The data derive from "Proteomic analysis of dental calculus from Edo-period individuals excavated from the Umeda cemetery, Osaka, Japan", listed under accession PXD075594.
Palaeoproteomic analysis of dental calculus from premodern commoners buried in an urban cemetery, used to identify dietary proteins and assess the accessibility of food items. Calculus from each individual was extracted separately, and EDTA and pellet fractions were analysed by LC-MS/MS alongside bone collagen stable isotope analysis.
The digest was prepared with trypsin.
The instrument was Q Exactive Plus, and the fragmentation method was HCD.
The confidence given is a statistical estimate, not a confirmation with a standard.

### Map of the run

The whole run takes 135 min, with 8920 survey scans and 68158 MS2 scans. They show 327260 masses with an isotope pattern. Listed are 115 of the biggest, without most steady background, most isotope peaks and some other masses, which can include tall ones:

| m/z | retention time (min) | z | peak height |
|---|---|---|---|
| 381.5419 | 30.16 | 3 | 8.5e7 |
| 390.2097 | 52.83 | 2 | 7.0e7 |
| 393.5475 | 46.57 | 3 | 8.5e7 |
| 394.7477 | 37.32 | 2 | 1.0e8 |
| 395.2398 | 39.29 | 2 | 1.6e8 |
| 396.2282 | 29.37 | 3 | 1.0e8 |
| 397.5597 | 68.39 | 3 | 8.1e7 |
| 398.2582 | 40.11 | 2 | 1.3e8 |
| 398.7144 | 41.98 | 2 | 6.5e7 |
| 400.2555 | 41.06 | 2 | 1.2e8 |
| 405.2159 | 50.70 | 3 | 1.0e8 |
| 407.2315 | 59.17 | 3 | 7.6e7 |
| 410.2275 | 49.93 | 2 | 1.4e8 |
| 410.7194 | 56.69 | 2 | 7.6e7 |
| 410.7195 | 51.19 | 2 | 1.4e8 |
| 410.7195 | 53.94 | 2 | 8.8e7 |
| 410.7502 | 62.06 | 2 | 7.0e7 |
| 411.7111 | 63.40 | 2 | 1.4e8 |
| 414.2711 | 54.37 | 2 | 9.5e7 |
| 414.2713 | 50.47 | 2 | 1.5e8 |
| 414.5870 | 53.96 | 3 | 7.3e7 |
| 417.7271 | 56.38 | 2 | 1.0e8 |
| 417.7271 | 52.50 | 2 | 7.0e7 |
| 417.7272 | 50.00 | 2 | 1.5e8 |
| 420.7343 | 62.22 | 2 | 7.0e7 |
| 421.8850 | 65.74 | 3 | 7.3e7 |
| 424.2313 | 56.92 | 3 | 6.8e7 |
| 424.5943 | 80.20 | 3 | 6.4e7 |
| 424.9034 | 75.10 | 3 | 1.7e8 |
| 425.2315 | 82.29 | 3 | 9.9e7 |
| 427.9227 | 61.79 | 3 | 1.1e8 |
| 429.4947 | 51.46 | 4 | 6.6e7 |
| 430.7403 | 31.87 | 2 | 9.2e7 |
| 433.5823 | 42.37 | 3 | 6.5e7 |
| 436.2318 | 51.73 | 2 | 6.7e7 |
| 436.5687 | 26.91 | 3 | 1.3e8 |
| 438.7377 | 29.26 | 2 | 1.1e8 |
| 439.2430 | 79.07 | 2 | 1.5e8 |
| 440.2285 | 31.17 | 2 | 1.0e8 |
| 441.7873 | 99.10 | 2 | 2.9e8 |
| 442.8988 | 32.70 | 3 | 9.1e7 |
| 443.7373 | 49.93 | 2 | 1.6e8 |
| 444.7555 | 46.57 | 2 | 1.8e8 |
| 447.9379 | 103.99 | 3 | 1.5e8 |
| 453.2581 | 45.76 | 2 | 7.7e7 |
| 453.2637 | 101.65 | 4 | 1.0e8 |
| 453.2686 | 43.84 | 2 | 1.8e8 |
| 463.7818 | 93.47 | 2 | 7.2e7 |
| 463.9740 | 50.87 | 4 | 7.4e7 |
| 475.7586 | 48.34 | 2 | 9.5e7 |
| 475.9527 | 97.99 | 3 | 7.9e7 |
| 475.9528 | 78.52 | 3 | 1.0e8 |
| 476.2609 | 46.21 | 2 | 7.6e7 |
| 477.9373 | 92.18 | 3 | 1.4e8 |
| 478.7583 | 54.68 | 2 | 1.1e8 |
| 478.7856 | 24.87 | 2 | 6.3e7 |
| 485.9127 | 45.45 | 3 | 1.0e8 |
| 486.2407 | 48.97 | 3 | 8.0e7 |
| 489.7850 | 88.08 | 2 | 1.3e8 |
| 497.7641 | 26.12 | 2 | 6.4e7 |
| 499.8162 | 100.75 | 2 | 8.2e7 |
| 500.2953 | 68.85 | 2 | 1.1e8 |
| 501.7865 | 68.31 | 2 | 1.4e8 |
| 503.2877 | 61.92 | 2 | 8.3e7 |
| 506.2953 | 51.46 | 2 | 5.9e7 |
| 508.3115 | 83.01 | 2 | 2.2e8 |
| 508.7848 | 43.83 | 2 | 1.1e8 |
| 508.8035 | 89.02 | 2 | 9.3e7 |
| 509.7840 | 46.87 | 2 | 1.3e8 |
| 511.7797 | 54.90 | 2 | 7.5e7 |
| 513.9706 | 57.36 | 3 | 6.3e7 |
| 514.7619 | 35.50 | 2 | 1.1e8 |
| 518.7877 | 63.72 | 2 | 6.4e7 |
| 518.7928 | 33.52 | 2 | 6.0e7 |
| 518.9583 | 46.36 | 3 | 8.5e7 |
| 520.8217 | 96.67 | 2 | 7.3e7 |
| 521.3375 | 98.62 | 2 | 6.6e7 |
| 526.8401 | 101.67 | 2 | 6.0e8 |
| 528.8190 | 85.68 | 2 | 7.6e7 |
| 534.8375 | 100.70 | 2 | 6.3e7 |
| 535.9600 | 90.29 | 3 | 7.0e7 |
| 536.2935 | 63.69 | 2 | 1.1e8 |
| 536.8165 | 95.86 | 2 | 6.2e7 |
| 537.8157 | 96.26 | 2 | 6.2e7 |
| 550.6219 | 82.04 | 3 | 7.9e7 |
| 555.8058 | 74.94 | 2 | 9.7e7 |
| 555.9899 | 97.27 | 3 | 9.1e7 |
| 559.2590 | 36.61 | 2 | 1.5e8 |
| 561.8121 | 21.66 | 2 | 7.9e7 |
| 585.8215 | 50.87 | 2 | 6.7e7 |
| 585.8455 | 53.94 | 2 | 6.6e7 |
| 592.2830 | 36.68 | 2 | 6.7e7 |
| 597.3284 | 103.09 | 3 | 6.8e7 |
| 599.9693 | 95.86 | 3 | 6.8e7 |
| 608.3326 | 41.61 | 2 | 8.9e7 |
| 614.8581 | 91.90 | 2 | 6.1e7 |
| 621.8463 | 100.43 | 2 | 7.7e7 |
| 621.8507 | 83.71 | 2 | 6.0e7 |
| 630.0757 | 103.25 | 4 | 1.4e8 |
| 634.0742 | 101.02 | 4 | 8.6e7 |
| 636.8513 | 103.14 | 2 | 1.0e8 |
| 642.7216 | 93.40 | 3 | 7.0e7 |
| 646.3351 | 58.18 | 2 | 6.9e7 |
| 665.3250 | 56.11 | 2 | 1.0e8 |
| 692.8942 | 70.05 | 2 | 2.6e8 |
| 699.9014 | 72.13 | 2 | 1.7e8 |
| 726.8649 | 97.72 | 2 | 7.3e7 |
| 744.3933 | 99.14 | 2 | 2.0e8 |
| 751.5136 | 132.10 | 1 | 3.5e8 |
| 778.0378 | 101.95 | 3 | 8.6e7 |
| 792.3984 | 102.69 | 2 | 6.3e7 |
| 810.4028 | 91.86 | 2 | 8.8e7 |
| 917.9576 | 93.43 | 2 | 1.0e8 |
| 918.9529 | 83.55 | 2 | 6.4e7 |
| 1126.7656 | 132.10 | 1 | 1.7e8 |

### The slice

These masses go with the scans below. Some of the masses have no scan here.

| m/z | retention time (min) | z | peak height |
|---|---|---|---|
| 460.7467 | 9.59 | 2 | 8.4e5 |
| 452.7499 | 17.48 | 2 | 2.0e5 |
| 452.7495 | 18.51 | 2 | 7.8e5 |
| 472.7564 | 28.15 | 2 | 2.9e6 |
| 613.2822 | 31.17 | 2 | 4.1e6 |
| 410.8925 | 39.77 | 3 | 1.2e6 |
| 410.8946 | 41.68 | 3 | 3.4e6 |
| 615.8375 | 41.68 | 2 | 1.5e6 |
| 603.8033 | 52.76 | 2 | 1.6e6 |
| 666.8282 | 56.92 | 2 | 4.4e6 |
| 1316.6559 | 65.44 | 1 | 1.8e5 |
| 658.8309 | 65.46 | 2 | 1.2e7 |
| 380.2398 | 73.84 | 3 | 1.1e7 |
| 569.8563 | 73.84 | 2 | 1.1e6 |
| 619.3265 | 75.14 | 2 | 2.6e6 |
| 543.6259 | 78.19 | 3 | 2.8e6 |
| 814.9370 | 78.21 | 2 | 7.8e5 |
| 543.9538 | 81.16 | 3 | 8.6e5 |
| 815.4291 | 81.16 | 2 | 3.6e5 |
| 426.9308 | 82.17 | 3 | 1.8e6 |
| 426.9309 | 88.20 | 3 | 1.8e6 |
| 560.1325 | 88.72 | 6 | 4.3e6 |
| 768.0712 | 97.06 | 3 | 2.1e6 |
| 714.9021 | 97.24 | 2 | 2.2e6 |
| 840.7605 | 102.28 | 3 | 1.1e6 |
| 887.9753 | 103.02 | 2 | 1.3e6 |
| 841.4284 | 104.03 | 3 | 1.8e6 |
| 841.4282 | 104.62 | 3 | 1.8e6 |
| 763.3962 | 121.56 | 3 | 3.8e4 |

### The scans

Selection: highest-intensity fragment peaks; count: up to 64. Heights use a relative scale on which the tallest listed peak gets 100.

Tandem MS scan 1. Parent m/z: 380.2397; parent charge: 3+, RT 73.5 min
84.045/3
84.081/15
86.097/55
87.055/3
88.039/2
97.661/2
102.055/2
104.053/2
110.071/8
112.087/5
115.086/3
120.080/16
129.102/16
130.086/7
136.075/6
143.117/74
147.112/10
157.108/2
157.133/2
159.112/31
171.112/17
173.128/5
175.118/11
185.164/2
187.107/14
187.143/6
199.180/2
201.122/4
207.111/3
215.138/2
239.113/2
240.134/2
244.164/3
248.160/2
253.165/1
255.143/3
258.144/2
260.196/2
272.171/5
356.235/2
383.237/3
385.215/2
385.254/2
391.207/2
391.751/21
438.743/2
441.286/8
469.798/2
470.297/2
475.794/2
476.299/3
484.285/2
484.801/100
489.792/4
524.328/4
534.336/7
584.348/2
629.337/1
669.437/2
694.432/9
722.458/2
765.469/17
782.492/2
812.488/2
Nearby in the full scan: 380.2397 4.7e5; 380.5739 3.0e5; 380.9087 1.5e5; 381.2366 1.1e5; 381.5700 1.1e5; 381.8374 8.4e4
Best match: AVSVAGIRIPR
Chance of being right: 0.99
Explained peaks: [(86.097, "immonium L/I"), (112.087, "immonium R-NH3"), (143.117, "a2"), (157.108, "y1-H2O"), (159.112, "VS-CO internal"), (171.112, "b2"), (175.118, "y1"), (187.107, "VS internal"), (240.134, "b3-H2O"), (255.143, "y2-NH3"), (258.144, "b3"), (272.171, "y2"), (356.235, "y6^2"), (383.237, "y7-NH3^2"), (385.254, "y3"), (391.751, "y7^2"), (441.286, "y8^2"), (475.794, "y9-H2O^2"), (476.299, "y9-H2O^2 isotope"), (484.801, "y9^2"), (524.328, "y4-NH3"), (534.336, "y10^2"), (694.432, "y6-NH3"), (765.469, "y7-NH3"), (782.492, "y7")]

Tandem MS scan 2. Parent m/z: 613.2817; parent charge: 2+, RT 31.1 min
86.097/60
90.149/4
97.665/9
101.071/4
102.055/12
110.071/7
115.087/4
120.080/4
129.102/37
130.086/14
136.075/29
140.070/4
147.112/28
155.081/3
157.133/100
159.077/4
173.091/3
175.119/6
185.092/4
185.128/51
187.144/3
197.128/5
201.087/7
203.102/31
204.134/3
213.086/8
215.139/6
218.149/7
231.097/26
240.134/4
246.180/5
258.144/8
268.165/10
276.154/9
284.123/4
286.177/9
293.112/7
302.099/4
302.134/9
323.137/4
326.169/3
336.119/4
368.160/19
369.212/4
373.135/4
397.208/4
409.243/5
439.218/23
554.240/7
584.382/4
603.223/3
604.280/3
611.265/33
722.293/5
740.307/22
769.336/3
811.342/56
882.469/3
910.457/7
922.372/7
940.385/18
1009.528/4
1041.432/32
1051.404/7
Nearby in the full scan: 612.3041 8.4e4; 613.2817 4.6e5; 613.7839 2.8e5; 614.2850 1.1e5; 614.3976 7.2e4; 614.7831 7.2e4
Best match: ALTEAEGDYEK
Chance of being right: 0.99
Explained peaks: [(86.097, "immonium L/I"), (102.055, "immonium E"), (129.102, "y1-H2O"), (130.086, "y1-NH3"), (136.075, "immonium Y"), (147.112, "y1"), (157.133, "a2"), (173.091, "EA-CO internal"), (185.128, "b2"), (187.144, "LT-CO internal"), (197.128, "LT-H2O internal"), (201.087, "EA internal"), (203.102, "TE-CO internal"), (213.086, "TE-H2O internal"), (215.139, "LT internal"), (231.097, "TE internal"), (258.144, "y2-H2O"), (268.165, "b3-H2O"), (276.154, "y2"), (284.123, "TEA-H2O internal"), (286.177, "b3"), (293.112, "YE internal"), (302.099, "EGD internal"), (302.134, "TEA internal"), (336.119, "GDY internal"), (373.135, "AEGD internal"), (397.208, "b4-H2O"), (439.218, "y3"), (554.240, "y4"), (604.280, "precursor-H2O^2"), (611.265, "y5"), (722.293, "y6-H2O"), (740.307, "y6"), (769.336, "b8-H2O"), (811.342, "y7"), (922.372, "y8-H2O"), (940.385, "y8"), (1041.432, "y9")]

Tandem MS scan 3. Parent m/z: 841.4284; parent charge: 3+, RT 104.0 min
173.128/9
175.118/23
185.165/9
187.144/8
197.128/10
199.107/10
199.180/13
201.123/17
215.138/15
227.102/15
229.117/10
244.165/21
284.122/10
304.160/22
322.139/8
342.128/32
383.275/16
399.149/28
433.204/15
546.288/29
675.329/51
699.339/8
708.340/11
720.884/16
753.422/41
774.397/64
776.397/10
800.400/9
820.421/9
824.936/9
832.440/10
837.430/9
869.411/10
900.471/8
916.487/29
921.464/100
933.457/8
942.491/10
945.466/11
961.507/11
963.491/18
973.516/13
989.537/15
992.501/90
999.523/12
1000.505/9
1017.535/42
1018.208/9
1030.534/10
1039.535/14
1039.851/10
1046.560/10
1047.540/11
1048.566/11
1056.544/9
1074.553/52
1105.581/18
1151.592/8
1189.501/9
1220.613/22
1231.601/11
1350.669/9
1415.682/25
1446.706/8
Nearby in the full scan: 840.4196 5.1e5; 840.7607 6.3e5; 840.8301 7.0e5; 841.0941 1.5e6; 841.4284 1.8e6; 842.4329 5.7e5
Best match: IIRPSAN(+0.98)YTGPEDLAFVEIEER via the M+2 peak
Chance of being right: 0.90
Explained peaks: [(175.118, "y1"), (199.107, "PE-CO internal"), (199.180, "a2"), (201.123, "DL-CO internal"), (227.102, "PE internal"), (229.117, "DL internal"), (284.122, "GPE internal"), (304.160, "y2"), (322.139, "YTG internal"), (342.128, "PED internal"), (383.275, "b3"), (399.149, "GPED internal"), (433.204, "y3"), (546.288, "y4"), (675.329, "y5"), (699.339, "b13-H2O^2"), (708.340, "b13^2"), (753.422, "b7"), (774.397, "y6"), (800.400, "b15^2"), (916.487, "b8"), (921.464, "y7"), (989.537, "a9"), (992.501, "y8"), (999.523, "b9-H2O"), (1000.505, "b9-NH3"), (1017.535, "b9"), (1046.560, "a10"), (1056.544, "b10-H2O"), (1074.553, "b10"), (1105.581, "y9"), (1220.613, "y10"), (1415.682, "b13"), (1446.706, "y12")]

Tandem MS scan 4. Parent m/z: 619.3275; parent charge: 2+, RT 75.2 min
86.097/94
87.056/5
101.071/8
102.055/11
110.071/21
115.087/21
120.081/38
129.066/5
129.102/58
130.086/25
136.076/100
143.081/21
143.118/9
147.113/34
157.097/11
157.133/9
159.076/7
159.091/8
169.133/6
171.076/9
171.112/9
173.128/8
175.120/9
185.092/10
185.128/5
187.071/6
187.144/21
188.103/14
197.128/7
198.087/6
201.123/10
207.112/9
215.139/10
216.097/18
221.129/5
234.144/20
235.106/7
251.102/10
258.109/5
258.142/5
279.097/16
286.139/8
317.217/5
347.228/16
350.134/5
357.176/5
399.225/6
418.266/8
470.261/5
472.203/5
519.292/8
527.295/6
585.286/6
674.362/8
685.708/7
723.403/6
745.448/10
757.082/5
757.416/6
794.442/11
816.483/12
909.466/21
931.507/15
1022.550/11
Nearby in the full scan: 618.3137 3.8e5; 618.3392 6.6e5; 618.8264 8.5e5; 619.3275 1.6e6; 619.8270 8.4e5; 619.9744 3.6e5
Best match: AAYDAGDLIISK via the M+1 peak
Chance of being right: 0.99
Explained peaks: [(86.097, "immonium L/I"), (101.071, "AG-CO internal"), (115.087, "a2"), (129.066, "AG internal"), (129.102, "y1-H2O"), (130.086, "y1-NH3"), (136.076, "immonium Y"), (143.081, "b2"), (147.113, "y1"), (159.076, "DA-CO internal"), (173.128, "IS-CO internal"), (187.071, "DA internal"), (201.123, "IS internal"), (207.112, "AY-CO internal"), (234.144, "y2"), (235.106, "AY internal"), (251.102, "YD-CO internal"), (279.097, "YD internal"), (286.139, "GDL internal"), (347.228, "y3"), (350.134, "AYD internal"), (357.176, "AGDL internal"), (399.225, "GDLI internal"), (745.448, "y7"), (816.483, "y8"), (931.507, "y9")]

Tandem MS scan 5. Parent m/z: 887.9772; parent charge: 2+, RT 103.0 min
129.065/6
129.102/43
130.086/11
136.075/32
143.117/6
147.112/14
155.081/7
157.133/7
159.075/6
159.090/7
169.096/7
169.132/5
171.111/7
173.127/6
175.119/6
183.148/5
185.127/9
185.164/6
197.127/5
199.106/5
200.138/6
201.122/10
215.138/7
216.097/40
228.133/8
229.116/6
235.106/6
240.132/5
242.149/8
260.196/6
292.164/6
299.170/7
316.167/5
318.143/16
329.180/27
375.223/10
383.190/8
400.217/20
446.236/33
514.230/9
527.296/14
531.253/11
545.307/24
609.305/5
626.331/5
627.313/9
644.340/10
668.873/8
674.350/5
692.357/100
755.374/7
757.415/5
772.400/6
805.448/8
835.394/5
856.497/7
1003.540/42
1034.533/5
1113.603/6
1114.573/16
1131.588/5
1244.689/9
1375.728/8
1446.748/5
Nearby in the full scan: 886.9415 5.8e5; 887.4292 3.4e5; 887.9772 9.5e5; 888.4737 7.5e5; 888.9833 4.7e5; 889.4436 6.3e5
Best match: TNLAMLQPTIPGYKVE
Chance of being right: 0.99
Explained peaks: [(136.075, "immonium Y"), (155.081, "PG internal"), (157.133, "LA-CO internal"), (171.111, "PT-CO internal"), (185.127, "LA internal"), (197.127, "TI-H2O internal"), (199.106, "PT internal"), (200.138, "NL-CO internal"), (215.138, "TI internal"), (216.097, "b2"), (228.133, "NL internal"), (229.116, "y2-H2O"), (242.149, "LQ internal"), (292.164, "YK internal"), (299.170, "NLA internal"), (316.167, "LAM internal"), (318.143, "PGY internal"), (329.180, "b3"), (375.223, "y3"), (383.190, "b4-NH3"), (400.217, "b4"), (446.236, "PGYK internal"), (514.230, "b5-NH3"), (531.253, "b5"), (545.307, "PGYKV internal"), (626.331, "b6-H2O"), (627.313, "b6-NH3"), (644.340, "b6"), (674.350, "y6-H2O"), (692.357, "y6"), (755.374, "b7-NH3"), (772.400, "b7"), (805.448, "y7"), (1003.540, "y9"), (1113.603, "y10-H2O"), (1114.573, "y10-NH3"), (1131.588, "y10"), (1244.689, "y11"), (1375.728, "y12"), (1446.748, "y13")]

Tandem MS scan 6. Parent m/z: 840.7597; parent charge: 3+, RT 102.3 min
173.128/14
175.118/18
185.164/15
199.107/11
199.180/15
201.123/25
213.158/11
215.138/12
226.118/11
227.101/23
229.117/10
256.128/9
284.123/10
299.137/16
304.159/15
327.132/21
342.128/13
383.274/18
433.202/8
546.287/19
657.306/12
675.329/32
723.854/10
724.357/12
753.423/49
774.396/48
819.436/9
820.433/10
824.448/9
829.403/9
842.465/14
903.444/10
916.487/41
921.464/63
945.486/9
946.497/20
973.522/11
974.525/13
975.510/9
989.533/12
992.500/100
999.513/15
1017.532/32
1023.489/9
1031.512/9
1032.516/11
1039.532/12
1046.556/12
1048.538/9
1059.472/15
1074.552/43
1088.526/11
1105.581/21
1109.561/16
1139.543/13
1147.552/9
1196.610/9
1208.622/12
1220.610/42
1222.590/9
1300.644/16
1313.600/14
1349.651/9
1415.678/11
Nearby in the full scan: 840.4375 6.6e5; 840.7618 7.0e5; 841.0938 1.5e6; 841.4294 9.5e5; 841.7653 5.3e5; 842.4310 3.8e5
Best match: IIRPSAN(+0.98)YTGPEDLAFVEIEER
Chance of being right: 0.95
Explained peaks: [(175.118, "y1"), (199.107, "PE-CO internal"), (199.180, "a2"), (201.123, "DL-CO internal"), (227.101, "PE internal"), (229.117, "DL internal"), (256.128, "PSA internal"), (284.123, "GPE internal"), (304.159, "y2"), (342.128, "PED internal"), (383.274, "b3"), (433.202, "y3"), (546.287, "y4"), (675.329, "y5"), (723.854, "y12^2"), (724.357, "y12^2 isotope"), (753.423, "b7"), (774.396, "y6"), (916.487, "b8"), (921.464, "y7"), (989.533, "a9"), (992.500, "y8"), (999.513, "b9-H2O"), (1017.532, "b9"), (1046.556, "a10"), (1074.552, "b10"), (1105.581, "y9"), (1147.552, "y20^2"), (1220.610, "y10"), (1300.644, "b12"), (1349.651, "y11"), (1415.678, "b13")]

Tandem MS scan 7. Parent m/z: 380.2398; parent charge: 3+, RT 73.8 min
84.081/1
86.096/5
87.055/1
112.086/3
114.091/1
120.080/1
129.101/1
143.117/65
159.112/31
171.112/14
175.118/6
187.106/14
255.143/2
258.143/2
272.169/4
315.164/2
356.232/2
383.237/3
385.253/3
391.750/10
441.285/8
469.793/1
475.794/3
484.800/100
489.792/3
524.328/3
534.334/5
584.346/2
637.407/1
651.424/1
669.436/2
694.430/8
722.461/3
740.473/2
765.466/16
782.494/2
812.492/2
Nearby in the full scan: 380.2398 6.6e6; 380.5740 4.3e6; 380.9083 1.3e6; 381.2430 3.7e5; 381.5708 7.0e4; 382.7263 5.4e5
Same precursor as scan 1 and at about the same time. Recurring here: that scan's y2, y3, y6^2, y7, y7^2, y8^2, y9^2 and y10^2.
Best match: AVSVAGIRIPR
Chance of being right: 0.99
Explained peaks: [(86.096, "immonium L/I"), (112.086, "immonium R-NH3"), (143.117, "a2"), (159.112, "VS-CO internal"), (171.112, "b2"), (175.118, "y1"), (187.106, "VS internal"), (255.143, "y2-NH3"), (258.143, "b3"), (272.169, "y2"), (315.164, "SVAG internal"), (356.232, "y6^2"), (383.237, "y7-NH3^2"), (385.253, "y3"), (391.750, "y7^2"), (441.285, "y8^2"), (475.794, "y9-H2O^2"), (484.800, "y9^2"), (524.328, "y4-NH3"), (534.334, "y10^2"), (637.407, "y5-NH3"), (694.430, "y6-NH3"), (765.466, "y7-NH3"), (782.494, "y7")]

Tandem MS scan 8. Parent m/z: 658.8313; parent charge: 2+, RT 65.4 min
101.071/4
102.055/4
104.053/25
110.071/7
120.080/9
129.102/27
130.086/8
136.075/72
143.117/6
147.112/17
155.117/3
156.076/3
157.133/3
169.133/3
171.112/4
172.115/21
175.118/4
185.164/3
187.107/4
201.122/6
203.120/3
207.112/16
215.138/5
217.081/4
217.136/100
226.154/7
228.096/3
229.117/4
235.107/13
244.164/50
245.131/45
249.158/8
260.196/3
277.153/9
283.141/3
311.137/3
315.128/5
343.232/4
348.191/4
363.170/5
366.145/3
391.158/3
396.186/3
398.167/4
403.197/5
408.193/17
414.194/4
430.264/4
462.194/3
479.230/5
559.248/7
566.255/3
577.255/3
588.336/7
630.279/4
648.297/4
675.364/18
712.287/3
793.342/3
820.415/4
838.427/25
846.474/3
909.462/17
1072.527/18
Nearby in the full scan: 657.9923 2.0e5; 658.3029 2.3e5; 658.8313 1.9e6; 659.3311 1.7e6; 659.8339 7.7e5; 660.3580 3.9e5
Best match: MLYAYSSASVPK
Chance of being right: 0.99
Explained peaks: [(104.053, "immonium M"), (129.102, "y1-H2O"), (130.086, "y1-NH3"), (136.075, "immonium Y"), (147.112, "y1"), (187.107, "SV internal"), (207.112, "YA-CO internal"), (217.136, "a2"), (226.154, "y2-H2O"), (235.107, "YA internal"), (244.164, "y2"), (245.131, "b2"), (249.158, "LY-CO internal"), (277.153, "LY internal"), (343.232, "y3"), (348.191, "LYA internal"), (398.167, "YAY internal"), (408.193, "b3"), (430.264, "y4"), (479.230, "b4"), (588.336, "y6"), (675.364, "y7"), (820.415, "y8-H2O"), (838.427, "y8"), (909.462, "y9"), (1072.527, "y10")]

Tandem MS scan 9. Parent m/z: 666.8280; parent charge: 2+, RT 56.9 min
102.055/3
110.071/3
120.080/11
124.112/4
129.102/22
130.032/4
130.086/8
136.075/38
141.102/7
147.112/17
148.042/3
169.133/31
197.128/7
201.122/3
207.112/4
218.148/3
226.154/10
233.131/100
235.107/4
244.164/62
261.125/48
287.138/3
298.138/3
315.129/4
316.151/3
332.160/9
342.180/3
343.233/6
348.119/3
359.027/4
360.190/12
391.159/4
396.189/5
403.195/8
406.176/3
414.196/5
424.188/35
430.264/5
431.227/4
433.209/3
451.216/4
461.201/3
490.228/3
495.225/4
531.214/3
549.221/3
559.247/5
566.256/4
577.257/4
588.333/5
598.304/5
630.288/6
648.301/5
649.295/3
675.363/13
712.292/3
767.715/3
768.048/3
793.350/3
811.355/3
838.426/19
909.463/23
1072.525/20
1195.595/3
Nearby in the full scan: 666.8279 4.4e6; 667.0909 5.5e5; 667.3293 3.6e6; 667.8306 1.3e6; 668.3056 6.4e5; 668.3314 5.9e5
Relative to scan 8, the neutral mass is about 15.99 Da heavier. The peaks in common include that scan's y2, y3, y4, y6, y7, y8, y9 and y10. Moved by the same mass: scan 8's b2 to 261.125, b3 to 424.188, b4 to 495.225.
Best match: M(+15.99)LYAYSSASVPK
Chance of being right: 0.99
Explained peaks: [(129.102, "y1-H2O"), (130.086, "y1-NH3"), (136.075, "immonium Y"), (147.112, "y1"), (197.128, "b2-CH4SO"), (207.112, "YA-CO internal"), (226.154, "y2-H2O"), (233.131, "a2"), (235.107, "YA internal"), (244.164, "y2"), (261.125, "b2"), (343.233, "y3"), (360.190, "b3-CH4SO"), (396.189, "a3"), (406.176, "b3-H2O"), (424.188, "b3"), (430.264, "y4"), (431.227, "b4-CH4SO"), (495.225, "b4"), (588.333, "y6"), (675.363, "y7"), (838.426, "y8"), (909.463, "y9"), (1072.525, "y10")]

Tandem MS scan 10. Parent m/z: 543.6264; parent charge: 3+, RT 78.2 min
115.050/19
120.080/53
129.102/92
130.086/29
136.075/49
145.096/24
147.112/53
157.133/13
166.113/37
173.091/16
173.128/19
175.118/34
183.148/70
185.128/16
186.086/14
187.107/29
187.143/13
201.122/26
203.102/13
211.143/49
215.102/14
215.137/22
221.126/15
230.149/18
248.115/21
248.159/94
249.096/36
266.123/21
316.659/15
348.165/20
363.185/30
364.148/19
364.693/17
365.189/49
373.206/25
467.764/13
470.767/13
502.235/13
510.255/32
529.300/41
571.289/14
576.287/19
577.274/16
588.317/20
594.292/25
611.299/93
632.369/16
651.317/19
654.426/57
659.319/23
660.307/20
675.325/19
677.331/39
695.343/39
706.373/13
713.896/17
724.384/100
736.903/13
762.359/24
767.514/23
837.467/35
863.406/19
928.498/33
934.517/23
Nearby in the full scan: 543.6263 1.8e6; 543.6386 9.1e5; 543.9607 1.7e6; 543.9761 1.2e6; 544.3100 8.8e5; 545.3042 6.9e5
Best match: QHVTAGTPLITFDTK
Chance of being right: 0.99
Explained peaks: [(120.080, "immonium F"), (129.102, "y1-H2O"), (130.086, "y1-NH3"), (147.112, "y1"), (173.091, "y3-H2O^2"), (173.128, "VT-CO internal"), (183.148, "PL-CO internal"), (187.143, "IT-CO internal"), (201.122, "VT internal"), (211.143, "PL internal"), (215.137, "IT internal"), (230.149, "y2-H2O"), (248.115, "b2-H2O"), (248.159, "y2"), (249.096, "b2-NH3"), (266.123, "b2"), (348.165, "b3-NH3"), (363.185, "y3"), (364.148, "TFD internal"), (365.189, "b3"), (467.764, "y8^2"), (510.255, "y4"), (576.287, "b6-H2O"), (577.274, "b6-NH3"), (594.292, "b6"), (611.299, "y5"), (677.331, "b7-H2O"), (695.343, "b7"), (706.373, "y6-H2O"), (724.384, "y6"), (837.467, "y7"), (934.517, "y8")]

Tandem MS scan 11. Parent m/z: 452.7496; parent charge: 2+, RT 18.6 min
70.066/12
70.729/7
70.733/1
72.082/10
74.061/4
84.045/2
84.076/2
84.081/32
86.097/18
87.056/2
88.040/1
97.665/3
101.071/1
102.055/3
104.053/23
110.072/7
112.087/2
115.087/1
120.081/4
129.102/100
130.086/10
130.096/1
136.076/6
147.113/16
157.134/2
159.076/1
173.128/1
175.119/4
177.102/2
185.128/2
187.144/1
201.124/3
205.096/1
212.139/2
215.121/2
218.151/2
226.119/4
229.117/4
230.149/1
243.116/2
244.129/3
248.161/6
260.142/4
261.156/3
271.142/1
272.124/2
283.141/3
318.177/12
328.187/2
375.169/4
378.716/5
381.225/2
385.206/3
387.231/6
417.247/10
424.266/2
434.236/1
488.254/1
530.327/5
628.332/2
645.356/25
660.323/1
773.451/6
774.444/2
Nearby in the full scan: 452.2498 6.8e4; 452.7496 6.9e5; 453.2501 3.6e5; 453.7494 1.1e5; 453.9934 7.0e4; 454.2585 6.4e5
Best match: MKDIVGNK
Chance of being right: 0.99
Explained peaks: [(72.082, "immonium V"), (84.081, "immonium K-NH3"), (86.097, "immonium L/I"), (87.056, "immonium N"), (88.040, "immonium D"), (104.053, "immonium M"), (129.102, "y1-H2O"), (130.086, "y1-NH3"), (147.113, "y1"), (201.124, "DI-CO internal"), (229.117, "DI internal"), (243.116, "b2-NH3"), (244.129, "y2-NH3"), (260.142, "b2"), (261.156, "y2"), (271.142, "VGN internal"), (318.177, "y3"), (328.187, "DIV internal"), (375.169, "b3"), (378.716, "y7-NH3^2"), (385.206, "DIVG internal"), (387.231, "y7^2"), (417.247, "y4"), (488.254, "b4"), (530.327, "y5"), (628.332, "y6-NH3"), (645.356, "y6"), (773.451, "y7")]

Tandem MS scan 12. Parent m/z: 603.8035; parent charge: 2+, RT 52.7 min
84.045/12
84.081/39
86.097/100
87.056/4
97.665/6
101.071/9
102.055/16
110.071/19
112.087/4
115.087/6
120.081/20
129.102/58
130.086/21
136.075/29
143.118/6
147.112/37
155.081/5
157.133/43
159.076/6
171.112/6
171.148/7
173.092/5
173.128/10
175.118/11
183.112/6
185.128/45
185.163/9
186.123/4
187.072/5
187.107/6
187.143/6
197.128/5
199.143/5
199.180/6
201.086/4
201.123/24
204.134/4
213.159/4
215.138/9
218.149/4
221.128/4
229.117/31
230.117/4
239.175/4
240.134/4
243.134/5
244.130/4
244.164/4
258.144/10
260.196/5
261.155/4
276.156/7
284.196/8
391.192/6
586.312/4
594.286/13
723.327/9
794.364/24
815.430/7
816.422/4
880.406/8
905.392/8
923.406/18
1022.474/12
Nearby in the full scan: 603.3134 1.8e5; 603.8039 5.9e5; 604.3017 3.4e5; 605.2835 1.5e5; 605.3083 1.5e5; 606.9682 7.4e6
Best match: unidentified

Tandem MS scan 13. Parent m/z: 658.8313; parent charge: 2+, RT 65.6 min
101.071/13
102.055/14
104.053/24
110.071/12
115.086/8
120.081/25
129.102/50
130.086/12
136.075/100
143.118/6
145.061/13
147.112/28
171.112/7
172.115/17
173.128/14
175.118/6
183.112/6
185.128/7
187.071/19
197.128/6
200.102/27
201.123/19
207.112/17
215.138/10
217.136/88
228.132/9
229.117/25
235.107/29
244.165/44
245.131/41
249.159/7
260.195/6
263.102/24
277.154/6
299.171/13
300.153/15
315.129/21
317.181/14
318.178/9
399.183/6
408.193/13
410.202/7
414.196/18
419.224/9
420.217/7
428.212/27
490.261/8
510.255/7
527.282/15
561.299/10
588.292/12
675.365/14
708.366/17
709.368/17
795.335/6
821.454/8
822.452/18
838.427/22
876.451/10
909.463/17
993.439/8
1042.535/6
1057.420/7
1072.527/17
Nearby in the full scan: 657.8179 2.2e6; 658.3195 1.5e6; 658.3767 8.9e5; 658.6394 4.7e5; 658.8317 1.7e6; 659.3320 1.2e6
The same precursor as scan 8 and at about the same time. Recurring here: scan 8's b2, b3, y1, y2, y7, y8, y9 and y10.
Best match: MLYAYSSASVPK
Chance of being right: 0.99
Explained peaks: [(104.053, "immonium M"), (129.102, "y1-H2O"), (130.086, "y1-NH3"), (136.075, "immonium Y"), (147.112, "y1"), (217.136, "a2"), (244.165, "y2"), (245.131, "b2"), (408.193, "b3"), (675.365, "y7"), (838.427, "y8"), (909.463, "y9"), (1072.527, "y10")]

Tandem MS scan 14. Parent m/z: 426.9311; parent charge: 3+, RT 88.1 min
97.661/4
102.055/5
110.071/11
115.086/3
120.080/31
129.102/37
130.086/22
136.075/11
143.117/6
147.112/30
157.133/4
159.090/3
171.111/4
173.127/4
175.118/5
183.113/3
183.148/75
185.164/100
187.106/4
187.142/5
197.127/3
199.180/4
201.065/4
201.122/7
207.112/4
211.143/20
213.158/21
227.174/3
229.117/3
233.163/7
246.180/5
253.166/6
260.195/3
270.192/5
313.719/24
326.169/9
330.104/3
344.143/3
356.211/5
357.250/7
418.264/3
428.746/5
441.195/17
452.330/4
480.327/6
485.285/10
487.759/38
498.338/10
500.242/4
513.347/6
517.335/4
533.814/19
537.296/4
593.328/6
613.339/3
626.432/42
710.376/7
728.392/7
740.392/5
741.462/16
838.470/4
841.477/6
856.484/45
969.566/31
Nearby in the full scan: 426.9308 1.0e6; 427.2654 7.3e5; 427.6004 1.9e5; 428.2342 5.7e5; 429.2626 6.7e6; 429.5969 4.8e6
Best match: LVPLDDIRPLK
Chance of being right: 0.99
Explained peaks: [(129.102, "y1-H2O"), (130.086, "y1-NH3"), (147.112, "y1"), (183.148, "PL-CO internal"), (185.164, "a2"), (197.127, "VP internal"), (201.122, "LD-CO internal"), (211.143, "PL internal"), (213.158, "b2"), (229.117, "LD internal"), (260.195, "y2"), (270.192, "IR internal"), (313.719, "y5^2"), (326.169, "PLD internal"), (344.143, "LDD internal"), (356.211, "y9^3"), (357.250, "y3"), (428.746, "y7^2"), (441.195, "PLDD internal"), (480.327, "IRPL internal"), (485.285, "y8^2"), (500.242, "DDIR internal"), (513.347, "y4"), (533.814, "y9^2"), (626.432, "y5"), (710.376, "PLDDIR internal"), (741.462, "y6"), (838.470, "y7-H2O"), (856.484, "y7"), (969.566, "y8")]

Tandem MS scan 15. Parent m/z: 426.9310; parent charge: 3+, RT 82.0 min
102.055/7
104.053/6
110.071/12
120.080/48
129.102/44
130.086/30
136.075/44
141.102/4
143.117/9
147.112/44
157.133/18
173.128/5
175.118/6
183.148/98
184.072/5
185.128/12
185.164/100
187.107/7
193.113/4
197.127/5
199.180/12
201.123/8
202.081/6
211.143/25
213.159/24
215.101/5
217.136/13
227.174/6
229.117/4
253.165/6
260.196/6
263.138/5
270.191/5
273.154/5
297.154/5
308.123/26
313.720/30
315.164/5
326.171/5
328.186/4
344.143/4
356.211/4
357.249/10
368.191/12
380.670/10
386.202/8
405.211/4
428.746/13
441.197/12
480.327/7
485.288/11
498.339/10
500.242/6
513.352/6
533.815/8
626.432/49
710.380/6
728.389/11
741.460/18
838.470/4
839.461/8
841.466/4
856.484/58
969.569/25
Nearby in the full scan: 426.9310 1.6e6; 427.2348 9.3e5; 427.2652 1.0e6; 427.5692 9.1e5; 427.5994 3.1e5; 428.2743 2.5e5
Same precursor as scan 14, but 6 min earlier. Shared peaks include that scan's y5^2, y6, y7, y7^2, y8, y8^2, y9^2 and y9^3.
Best match: LVPLDDIRPLK
Chance of being right: 0.99
Explained peaks: [(129.102, "y1-H2O"), (130.086, "y1-NH3"), (147.112, "y1"), (183.148, "PL-CO internal"), (185.164, "a2"), (197.127, "VP internal"), (201.123, "LD-CO internal"), (211.143, "PL internal"), (213.159, "b2"), (229.117, "LD internal"), (260.196, "y2"), (270.191, "IR internal"), (313.720, "y5^2"), (326.171, "PLD internal"), (344.143, "LDD internal"), (356.211, "y9^3"), (357.249, "y3"), (428.746, "y7^2"), (441.197, "PLDD internal"), (480.327, "IRPL internal"), (485.288, "y8^2"), (500.242, "DDIR internal"), (513.352, "y4"), (533.815, "y9^2"), (626.432, "y5"), (710.380, "PLDDIR internal"), (741.460, "y6"), (838.470, "y7-H2O"), (839.461, "y7-NH3"), (856.484, "y7"), (969.569, "y8")]

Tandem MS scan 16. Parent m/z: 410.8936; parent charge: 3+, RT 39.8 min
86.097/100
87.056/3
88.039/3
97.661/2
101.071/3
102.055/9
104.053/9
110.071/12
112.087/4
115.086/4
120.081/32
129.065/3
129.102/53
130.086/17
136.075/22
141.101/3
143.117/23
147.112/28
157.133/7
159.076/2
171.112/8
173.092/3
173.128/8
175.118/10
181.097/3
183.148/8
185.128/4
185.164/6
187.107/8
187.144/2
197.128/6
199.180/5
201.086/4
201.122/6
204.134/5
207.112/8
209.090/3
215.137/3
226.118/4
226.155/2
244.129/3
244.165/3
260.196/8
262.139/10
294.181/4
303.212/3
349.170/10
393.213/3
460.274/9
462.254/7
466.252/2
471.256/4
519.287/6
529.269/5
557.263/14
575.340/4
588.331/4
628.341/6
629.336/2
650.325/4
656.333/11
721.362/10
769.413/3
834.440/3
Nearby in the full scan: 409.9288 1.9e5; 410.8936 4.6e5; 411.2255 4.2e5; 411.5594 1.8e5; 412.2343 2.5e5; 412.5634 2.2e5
Best match: EREAAVLLSDK
Chance of being right: 0.99
Explained peaks: [(86.097, "immonium L/I"), (88.039, "immonium D"), (102.055, "a1"), (112.087, "immonium R-NH3"), (129.102, "y1-H2O"), (130.086, "y1-NH3"), (147.112, "y1"), (244.129, "y2-H2O"), (262.139, "y2"), (349.170, "y3"), (462.254, "y4"), (529.269, "a5"), (557.263, "b5"), (575.340, "y5"), (628.341, "a6"), (656.333, "b6"), (769.413, "b7")]

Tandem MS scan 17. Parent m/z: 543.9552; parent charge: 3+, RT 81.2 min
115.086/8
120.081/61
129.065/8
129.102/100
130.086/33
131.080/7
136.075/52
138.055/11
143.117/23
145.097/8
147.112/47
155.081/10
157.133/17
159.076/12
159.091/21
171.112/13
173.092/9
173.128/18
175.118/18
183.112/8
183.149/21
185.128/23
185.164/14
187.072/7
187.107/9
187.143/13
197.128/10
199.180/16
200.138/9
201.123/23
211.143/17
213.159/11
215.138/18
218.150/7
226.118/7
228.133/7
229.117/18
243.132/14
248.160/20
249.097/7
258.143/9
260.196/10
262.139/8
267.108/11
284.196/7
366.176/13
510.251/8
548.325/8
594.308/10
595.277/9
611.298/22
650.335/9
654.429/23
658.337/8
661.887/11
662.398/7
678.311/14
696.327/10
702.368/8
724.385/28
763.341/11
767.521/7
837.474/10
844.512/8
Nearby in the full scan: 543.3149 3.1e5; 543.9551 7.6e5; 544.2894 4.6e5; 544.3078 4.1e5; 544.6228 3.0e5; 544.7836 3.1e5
Against scan 10, this peptide measures about 0.99 Da heavier. Shared peaks include that scan's y1, y2, y4, y5, y6 and y7. Shifted by that mass: that scan's b2 to 267.108, b3 to 366.176, b6 to 595.277, b7 to 696.327.
Best match: Q(+0.98)HVTAGTPLITFDTK
Chance of being right: 0.99
Explained peaks: [(120.081, "immonium F"), (129.102, "y1-H2O"), (130.086, "y1-NH3"), (147.112, "y1"), (173.092, "y3-H2O^2"), (248.160, "y2"), (249.097, "b2-H2O"), (267.108, "b2"), (366.176, "b3"), (510.251, "y4"), (595.277, "b6"), (611.298, "y5"), (678.311, "b7-H2O"), (696.327, "b7"), (724.385, "y6"), (837.474, "y7")]

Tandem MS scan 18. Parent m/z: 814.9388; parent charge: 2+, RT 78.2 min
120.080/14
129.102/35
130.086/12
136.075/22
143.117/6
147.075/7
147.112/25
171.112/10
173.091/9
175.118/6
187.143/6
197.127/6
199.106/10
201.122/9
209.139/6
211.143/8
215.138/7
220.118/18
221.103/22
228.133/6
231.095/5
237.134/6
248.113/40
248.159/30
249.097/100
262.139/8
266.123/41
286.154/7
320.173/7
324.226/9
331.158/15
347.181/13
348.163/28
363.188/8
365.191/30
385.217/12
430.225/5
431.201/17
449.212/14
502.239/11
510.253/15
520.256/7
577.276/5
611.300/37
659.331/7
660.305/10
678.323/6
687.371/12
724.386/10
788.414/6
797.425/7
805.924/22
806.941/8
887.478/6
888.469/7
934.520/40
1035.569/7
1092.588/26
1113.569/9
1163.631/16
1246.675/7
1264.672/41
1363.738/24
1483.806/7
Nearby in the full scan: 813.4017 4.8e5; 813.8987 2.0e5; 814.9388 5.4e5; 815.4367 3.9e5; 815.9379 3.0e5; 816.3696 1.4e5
Same neutral mass as scan 10, in a different charge state and at about the same time. The peaks in common include scan 10's b3, y1, y2, y3, y4, y5, y6 and y8.
Best match: QHVTAGTPLITFDTK
Chance of being right: 0.99
Explained peaks: [(120.080, "immonium F"), (129.102, "y1-H2O"), (130.086, "y1-NH3"), (147.112, "y1"), (171.112, "TP-CO internal"), (173.091, "TA internal"), (187.143, "IT-CO internal"), (197.127, "IT-H2O internal"), (199.106, "TP internal"), (201.122, "VT internal"), (209.139, "HV-CO internal"), (211.143, "PL internal"), (215.138, "IT internal"), (237.134, "HV internal"), (248.113, "b2-H2O"), (248.159, "y2"), (249.097, "b2-NH3"), (266.123, "b2"), (324.226, "PLI internal"), (331.158, "TAGT internal"), (347.181, "b3-H2O"), (348.163, "b3-NH3"), (363.188, "y3"), (365.191, "b3"), (449.212, "b4-NH3"), (510.253, "y4"), (577.276, "b6-NH3"), (611.300, "y5"), (678.323, "b7-NH3"), (687.371, "PLITFD internal"), (724.386, "y6"), (805.924, "precursor-H2O^2"), (887.478, "b9-H2O"), (934.520, "y8"), (1035.569, "y9"), (1092.588, "y10"), (1163.631, "y11"), (1264.672, "y12"), (1363.738, "y13")]

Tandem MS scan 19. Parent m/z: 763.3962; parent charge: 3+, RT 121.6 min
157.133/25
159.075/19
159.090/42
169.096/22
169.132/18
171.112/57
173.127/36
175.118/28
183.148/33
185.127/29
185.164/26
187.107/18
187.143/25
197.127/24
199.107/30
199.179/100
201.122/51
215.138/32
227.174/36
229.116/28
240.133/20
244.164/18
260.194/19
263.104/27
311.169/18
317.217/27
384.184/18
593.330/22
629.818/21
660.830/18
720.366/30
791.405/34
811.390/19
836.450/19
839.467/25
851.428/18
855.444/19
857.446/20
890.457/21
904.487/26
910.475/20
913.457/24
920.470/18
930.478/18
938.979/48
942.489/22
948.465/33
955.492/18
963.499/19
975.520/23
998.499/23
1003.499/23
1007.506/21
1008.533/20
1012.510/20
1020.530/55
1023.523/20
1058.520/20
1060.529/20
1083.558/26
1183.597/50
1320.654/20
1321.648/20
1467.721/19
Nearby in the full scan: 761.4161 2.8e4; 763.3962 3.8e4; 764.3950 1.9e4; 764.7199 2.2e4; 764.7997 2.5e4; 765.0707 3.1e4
Best match: SFTGHLLGAAGAVEAIATIEAMR via the M+2 peak
Chance of being right: 0.80
Explained peaks: [(175.118, "y1"), (720.366, "y6"), (791.405, "y7"), (904.487, "y8"), (955.492, "b10"), (975.520, "y9"), (1012.510, "b11"), (1083.558, "b12")]

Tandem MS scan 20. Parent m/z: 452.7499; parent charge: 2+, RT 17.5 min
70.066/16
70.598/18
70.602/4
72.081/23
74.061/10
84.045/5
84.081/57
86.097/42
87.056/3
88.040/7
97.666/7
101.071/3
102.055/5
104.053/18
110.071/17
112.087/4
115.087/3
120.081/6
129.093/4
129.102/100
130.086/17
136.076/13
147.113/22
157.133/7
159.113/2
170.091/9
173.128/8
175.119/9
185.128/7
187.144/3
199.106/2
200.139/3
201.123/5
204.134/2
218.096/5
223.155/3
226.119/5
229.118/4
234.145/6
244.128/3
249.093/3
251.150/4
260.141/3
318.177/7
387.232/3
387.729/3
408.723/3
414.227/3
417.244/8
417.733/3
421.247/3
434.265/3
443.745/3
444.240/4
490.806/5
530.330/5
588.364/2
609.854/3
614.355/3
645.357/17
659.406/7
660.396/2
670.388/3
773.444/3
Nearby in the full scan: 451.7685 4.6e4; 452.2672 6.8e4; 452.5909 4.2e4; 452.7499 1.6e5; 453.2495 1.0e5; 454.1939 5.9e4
Same precursor as scan 11. Recurring here: that scan's b2, y1, y3, y4, y5, y6, y7 and y7^2.
Best match: MKDIVGNK
Chance of being right: 0.99
Explained peaks: [(72.081, "immonium V"), (84.081, "immonium K-NH3"), (86.097, "immonium L/I"), (87.056, "immonium N"), (88.040, "immonium D"), (104.053, "immonium M"), (129.102, "y1-H2O"), (130.086, "y1-NH3"), (147.113, "y1"), (244.128, "y2-NH3"), (260.141, "b2"), (318.177, "y3"), (387.232, "y7^2"), (417.244, "y4"), (443.745, "precursor-H2O^2"), (444.240, "precursor-NH3^2"), (530.330, "y5"), (645.357, "y6"), (773.444, "y7")]

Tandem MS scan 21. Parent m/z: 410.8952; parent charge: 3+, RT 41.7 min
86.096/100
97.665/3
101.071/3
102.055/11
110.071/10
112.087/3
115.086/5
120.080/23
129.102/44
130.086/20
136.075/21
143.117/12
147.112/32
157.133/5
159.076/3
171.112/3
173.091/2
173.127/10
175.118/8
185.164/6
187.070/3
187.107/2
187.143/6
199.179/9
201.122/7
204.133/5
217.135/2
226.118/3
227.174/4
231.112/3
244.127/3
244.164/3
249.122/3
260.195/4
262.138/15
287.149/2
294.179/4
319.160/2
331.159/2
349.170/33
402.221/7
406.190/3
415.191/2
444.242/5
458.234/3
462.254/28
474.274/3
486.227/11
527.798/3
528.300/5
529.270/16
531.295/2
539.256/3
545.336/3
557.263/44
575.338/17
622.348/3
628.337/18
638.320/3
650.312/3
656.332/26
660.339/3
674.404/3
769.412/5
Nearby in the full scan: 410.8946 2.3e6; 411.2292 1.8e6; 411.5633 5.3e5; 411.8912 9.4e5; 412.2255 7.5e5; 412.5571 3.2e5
Same precursor as scan 16, but 2 min later. The peaks in common include that scan's b5, b6, b7, y1, y2, y3, y4 and y5.
Best match: EREAAVLLSDK
Chance of being right: 0.99
Explained peaks: [(86.096, "immonium L/I"), (102.055, "a1"), (112.087, "immonium R-NH3"), (129.102, "y1-H2O"), (130.086, "y1-NH3"), (143.117, "AV-CO internal"), (147.112, "y1"), (171.112, "AV internal"), (173.127, "LS-CO internal"), (199.179, "LL-CO internal"), (201.122, "LS internal"), (227.174, "LL internal"), (244.127, "y2-H2O"), (262.138, "y2"), (331.159, "y3-H2O"), (349.170, "y3"), (415.191, "b3"), (444.242, "y4-H2O"), (458.234, "a4"), (462.254, "y4"), (486.227, "b4"), (529.270, "a5"), (539.256, "b5-H2O"), (557.263, "b5"), (575.338, "y5"), (628.337, "a6"), (638.320, "b6-H2O"), (656.332, "b6"), (674.404, "y6"), (769.412, "b7")]

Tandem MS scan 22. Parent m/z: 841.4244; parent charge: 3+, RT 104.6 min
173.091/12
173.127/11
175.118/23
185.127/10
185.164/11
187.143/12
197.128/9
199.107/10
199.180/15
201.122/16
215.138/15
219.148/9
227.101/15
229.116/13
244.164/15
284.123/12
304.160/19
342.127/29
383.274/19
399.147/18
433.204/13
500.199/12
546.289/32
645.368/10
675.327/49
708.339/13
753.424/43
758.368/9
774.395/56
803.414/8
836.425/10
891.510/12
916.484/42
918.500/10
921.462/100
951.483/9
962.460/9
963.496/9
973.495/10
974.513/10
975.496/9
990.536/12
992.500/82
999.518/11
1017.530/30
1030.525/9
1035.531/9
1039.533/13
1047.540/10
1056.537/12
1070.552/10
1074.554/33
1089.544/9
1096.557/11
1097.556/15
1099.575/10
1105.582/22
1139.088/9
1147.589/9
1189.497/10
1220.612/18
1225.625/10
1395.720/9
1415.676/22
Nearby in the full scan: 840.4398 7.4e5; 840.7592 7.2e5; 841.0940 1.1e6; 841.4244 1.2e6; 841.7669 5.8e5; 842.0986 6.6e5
Best match: IIRPSAN(+0.98)YTGPEDLAFVEIEER via the M+2 peak
Chance of being right: 0.90
Explained peaks: [(175.118, "y1"), (185.127, "LA internal"), (199.107, "PE-CO internal"), (199.180, "a2"), (201.122, "DL-CO internal"), (227.101, "PE internal"), (229.116, "DL internal"), (284.123, "GPE internal"), (304.160, "y2"), (342.127, "PED internal"), (383.274, "b3"), (399.147, "GPED internal"), (433.204, "y3"), (546.289, "y4"), (675.327, "y5"), (708.339, "b13^2"), (753.424, "b7"), (774.395, "y6"), (916.484, "b8"), (921.462, "y7"), (992.500, "y8"), (999.518, "b9-H2O"), (1017.530, "b9"), (1035.531, "b19-H2O^2"), (1056.537, "b10-H2O"), (1074.554, "b10"), (1105.582, "y9"), (1220.612, "y10"), (1415.676, "b13")]

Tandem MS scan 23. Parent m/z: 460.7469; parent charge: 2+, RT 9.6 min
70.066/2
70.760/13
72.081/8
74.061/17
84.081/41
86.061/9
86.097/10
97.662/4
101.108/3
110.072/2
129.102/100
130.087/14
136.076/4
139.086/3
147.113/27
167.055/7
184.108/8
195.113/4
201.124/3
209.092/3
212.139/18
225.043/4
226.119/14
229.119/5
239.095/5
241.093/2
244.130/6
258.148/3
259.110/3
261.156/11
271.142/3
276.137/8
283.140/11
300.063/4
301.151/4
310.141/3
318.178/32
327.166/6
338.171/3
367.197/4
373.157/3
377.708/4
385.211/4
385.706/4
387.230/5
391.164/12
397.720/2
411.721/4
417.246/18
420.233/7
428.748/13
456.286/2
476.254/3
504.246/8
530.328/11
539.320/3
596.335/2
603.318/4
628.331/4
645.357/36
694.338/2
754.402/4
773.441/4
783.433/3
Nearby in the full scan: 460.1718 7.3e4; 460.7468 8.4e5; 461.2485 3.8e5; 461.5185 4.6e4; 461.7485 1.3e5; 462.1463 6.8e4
Compared with scan 20, this peptide measures about 15.99 Da heavier. Shared peaks include that scan's y1, y3, y4, y5, y6 and y7^2. Moved by the same mass: scan 20's b2 to 276.137.
Best match: M(+15.99)KDIVGNK
Chance of being right: 0.99
Explained peaks: [(72.081, "immonium V"), (84.081, "immonium K-NH3"), (86.097, "immonium L/I"), (101.108, "immonium K"), (129.102, "y1-H2O"), (130.087, "y1-NH3"), (147.113, "y1"), (212.139, "b2-CH4SO"), (244.130, "y2-NH3"), (259.110, "b2-NH3"), (261.156, "y2"), (271.142, "VGN internal"), (276.137, "b2"), (301.151, "y3-NH3"), (318.178, "y3"), (327.166, "b3-CH4SO"), (373.157, "b3-H2O"), (385.211, "DIVG internal"), (387.230, "y7^2"), (391.164, "b3"), (417.246, "y4"), (428.748, "precursor-CH4SO^2"), (476.254, "a4"), (504.246, "b4"), (530.328, "y5"), (539.320, "b5-CH4SO"), (603.318, "b5"), (628.331, "y6-NH3"), (645.357, "y6")]

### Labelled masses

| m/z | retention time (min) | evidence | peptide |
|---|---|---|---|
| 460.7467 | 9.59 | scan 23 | M(+15.99)KDIVGNK |
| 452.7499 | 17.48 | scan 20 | MKDIVGNK |
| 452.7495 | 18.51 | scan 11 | MKDIVGNK |
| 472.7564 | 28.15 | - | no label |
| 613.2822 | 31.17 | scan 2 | ALTEAEGDYEK |
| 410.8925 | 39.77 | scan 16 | EREAAVLLSDK |
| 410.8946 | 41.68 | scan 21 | EREAAVLLSDK |
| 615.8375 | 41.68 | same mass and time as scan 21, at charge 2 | EREAAVLLSDK |
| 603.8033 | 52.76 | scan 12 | no label |
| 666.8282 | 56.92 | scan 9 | M(+15.99)LYAYSSASVPK |
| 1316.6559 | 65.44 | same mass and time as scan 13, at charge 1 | MLYAYSSASVPK |
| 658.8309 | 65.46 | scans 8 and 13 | MLYAYSSASVPK |
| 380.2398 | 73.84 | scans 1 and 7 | AVSVAGIRIPR |
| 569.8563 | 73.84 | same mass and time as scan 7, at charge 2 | AVSVAGIRIPR |
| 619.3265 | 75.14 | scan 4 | AAYDAGDLIISK via the M+1 peak |
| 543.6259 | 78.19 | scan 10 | QHVTAGTPLITFDTK |
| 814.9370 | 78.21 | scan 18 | QHVTAGTPLITFDTK |
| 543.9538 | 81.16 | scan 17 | Q(+0.98)HVTAGTPLITFDTK |
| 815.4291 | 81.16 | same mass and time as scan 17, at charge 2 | Q(+0.98)HVTAGTPLITFDTK |
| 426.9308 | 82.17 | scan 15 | LVPLDDIRPLK |
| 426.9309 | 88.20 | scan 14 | LVPLDDIRPLK |
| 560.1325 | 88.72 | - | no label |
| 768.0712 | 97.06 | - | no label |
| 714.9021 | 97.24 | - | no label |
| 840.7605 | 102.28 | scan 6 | IIRPSAN(+0.98)YTGPEDLAFVEIEER |
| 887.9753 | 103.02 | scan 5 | TNLAMLQPTIPGYKVE |
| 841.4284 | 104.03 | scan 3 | IIRPSAN(+0.98)YTGPEDLAFVEIEER via the M+2 peak |
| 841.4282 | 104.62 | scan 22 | IIRPSAN(+0.98)YTGPEDLAFVEIEER via the M+2 peak |
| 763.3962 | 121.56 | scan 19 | SFTGHLLGAAGAVEAIATIEAMR via the M+2 peak (uncertain) |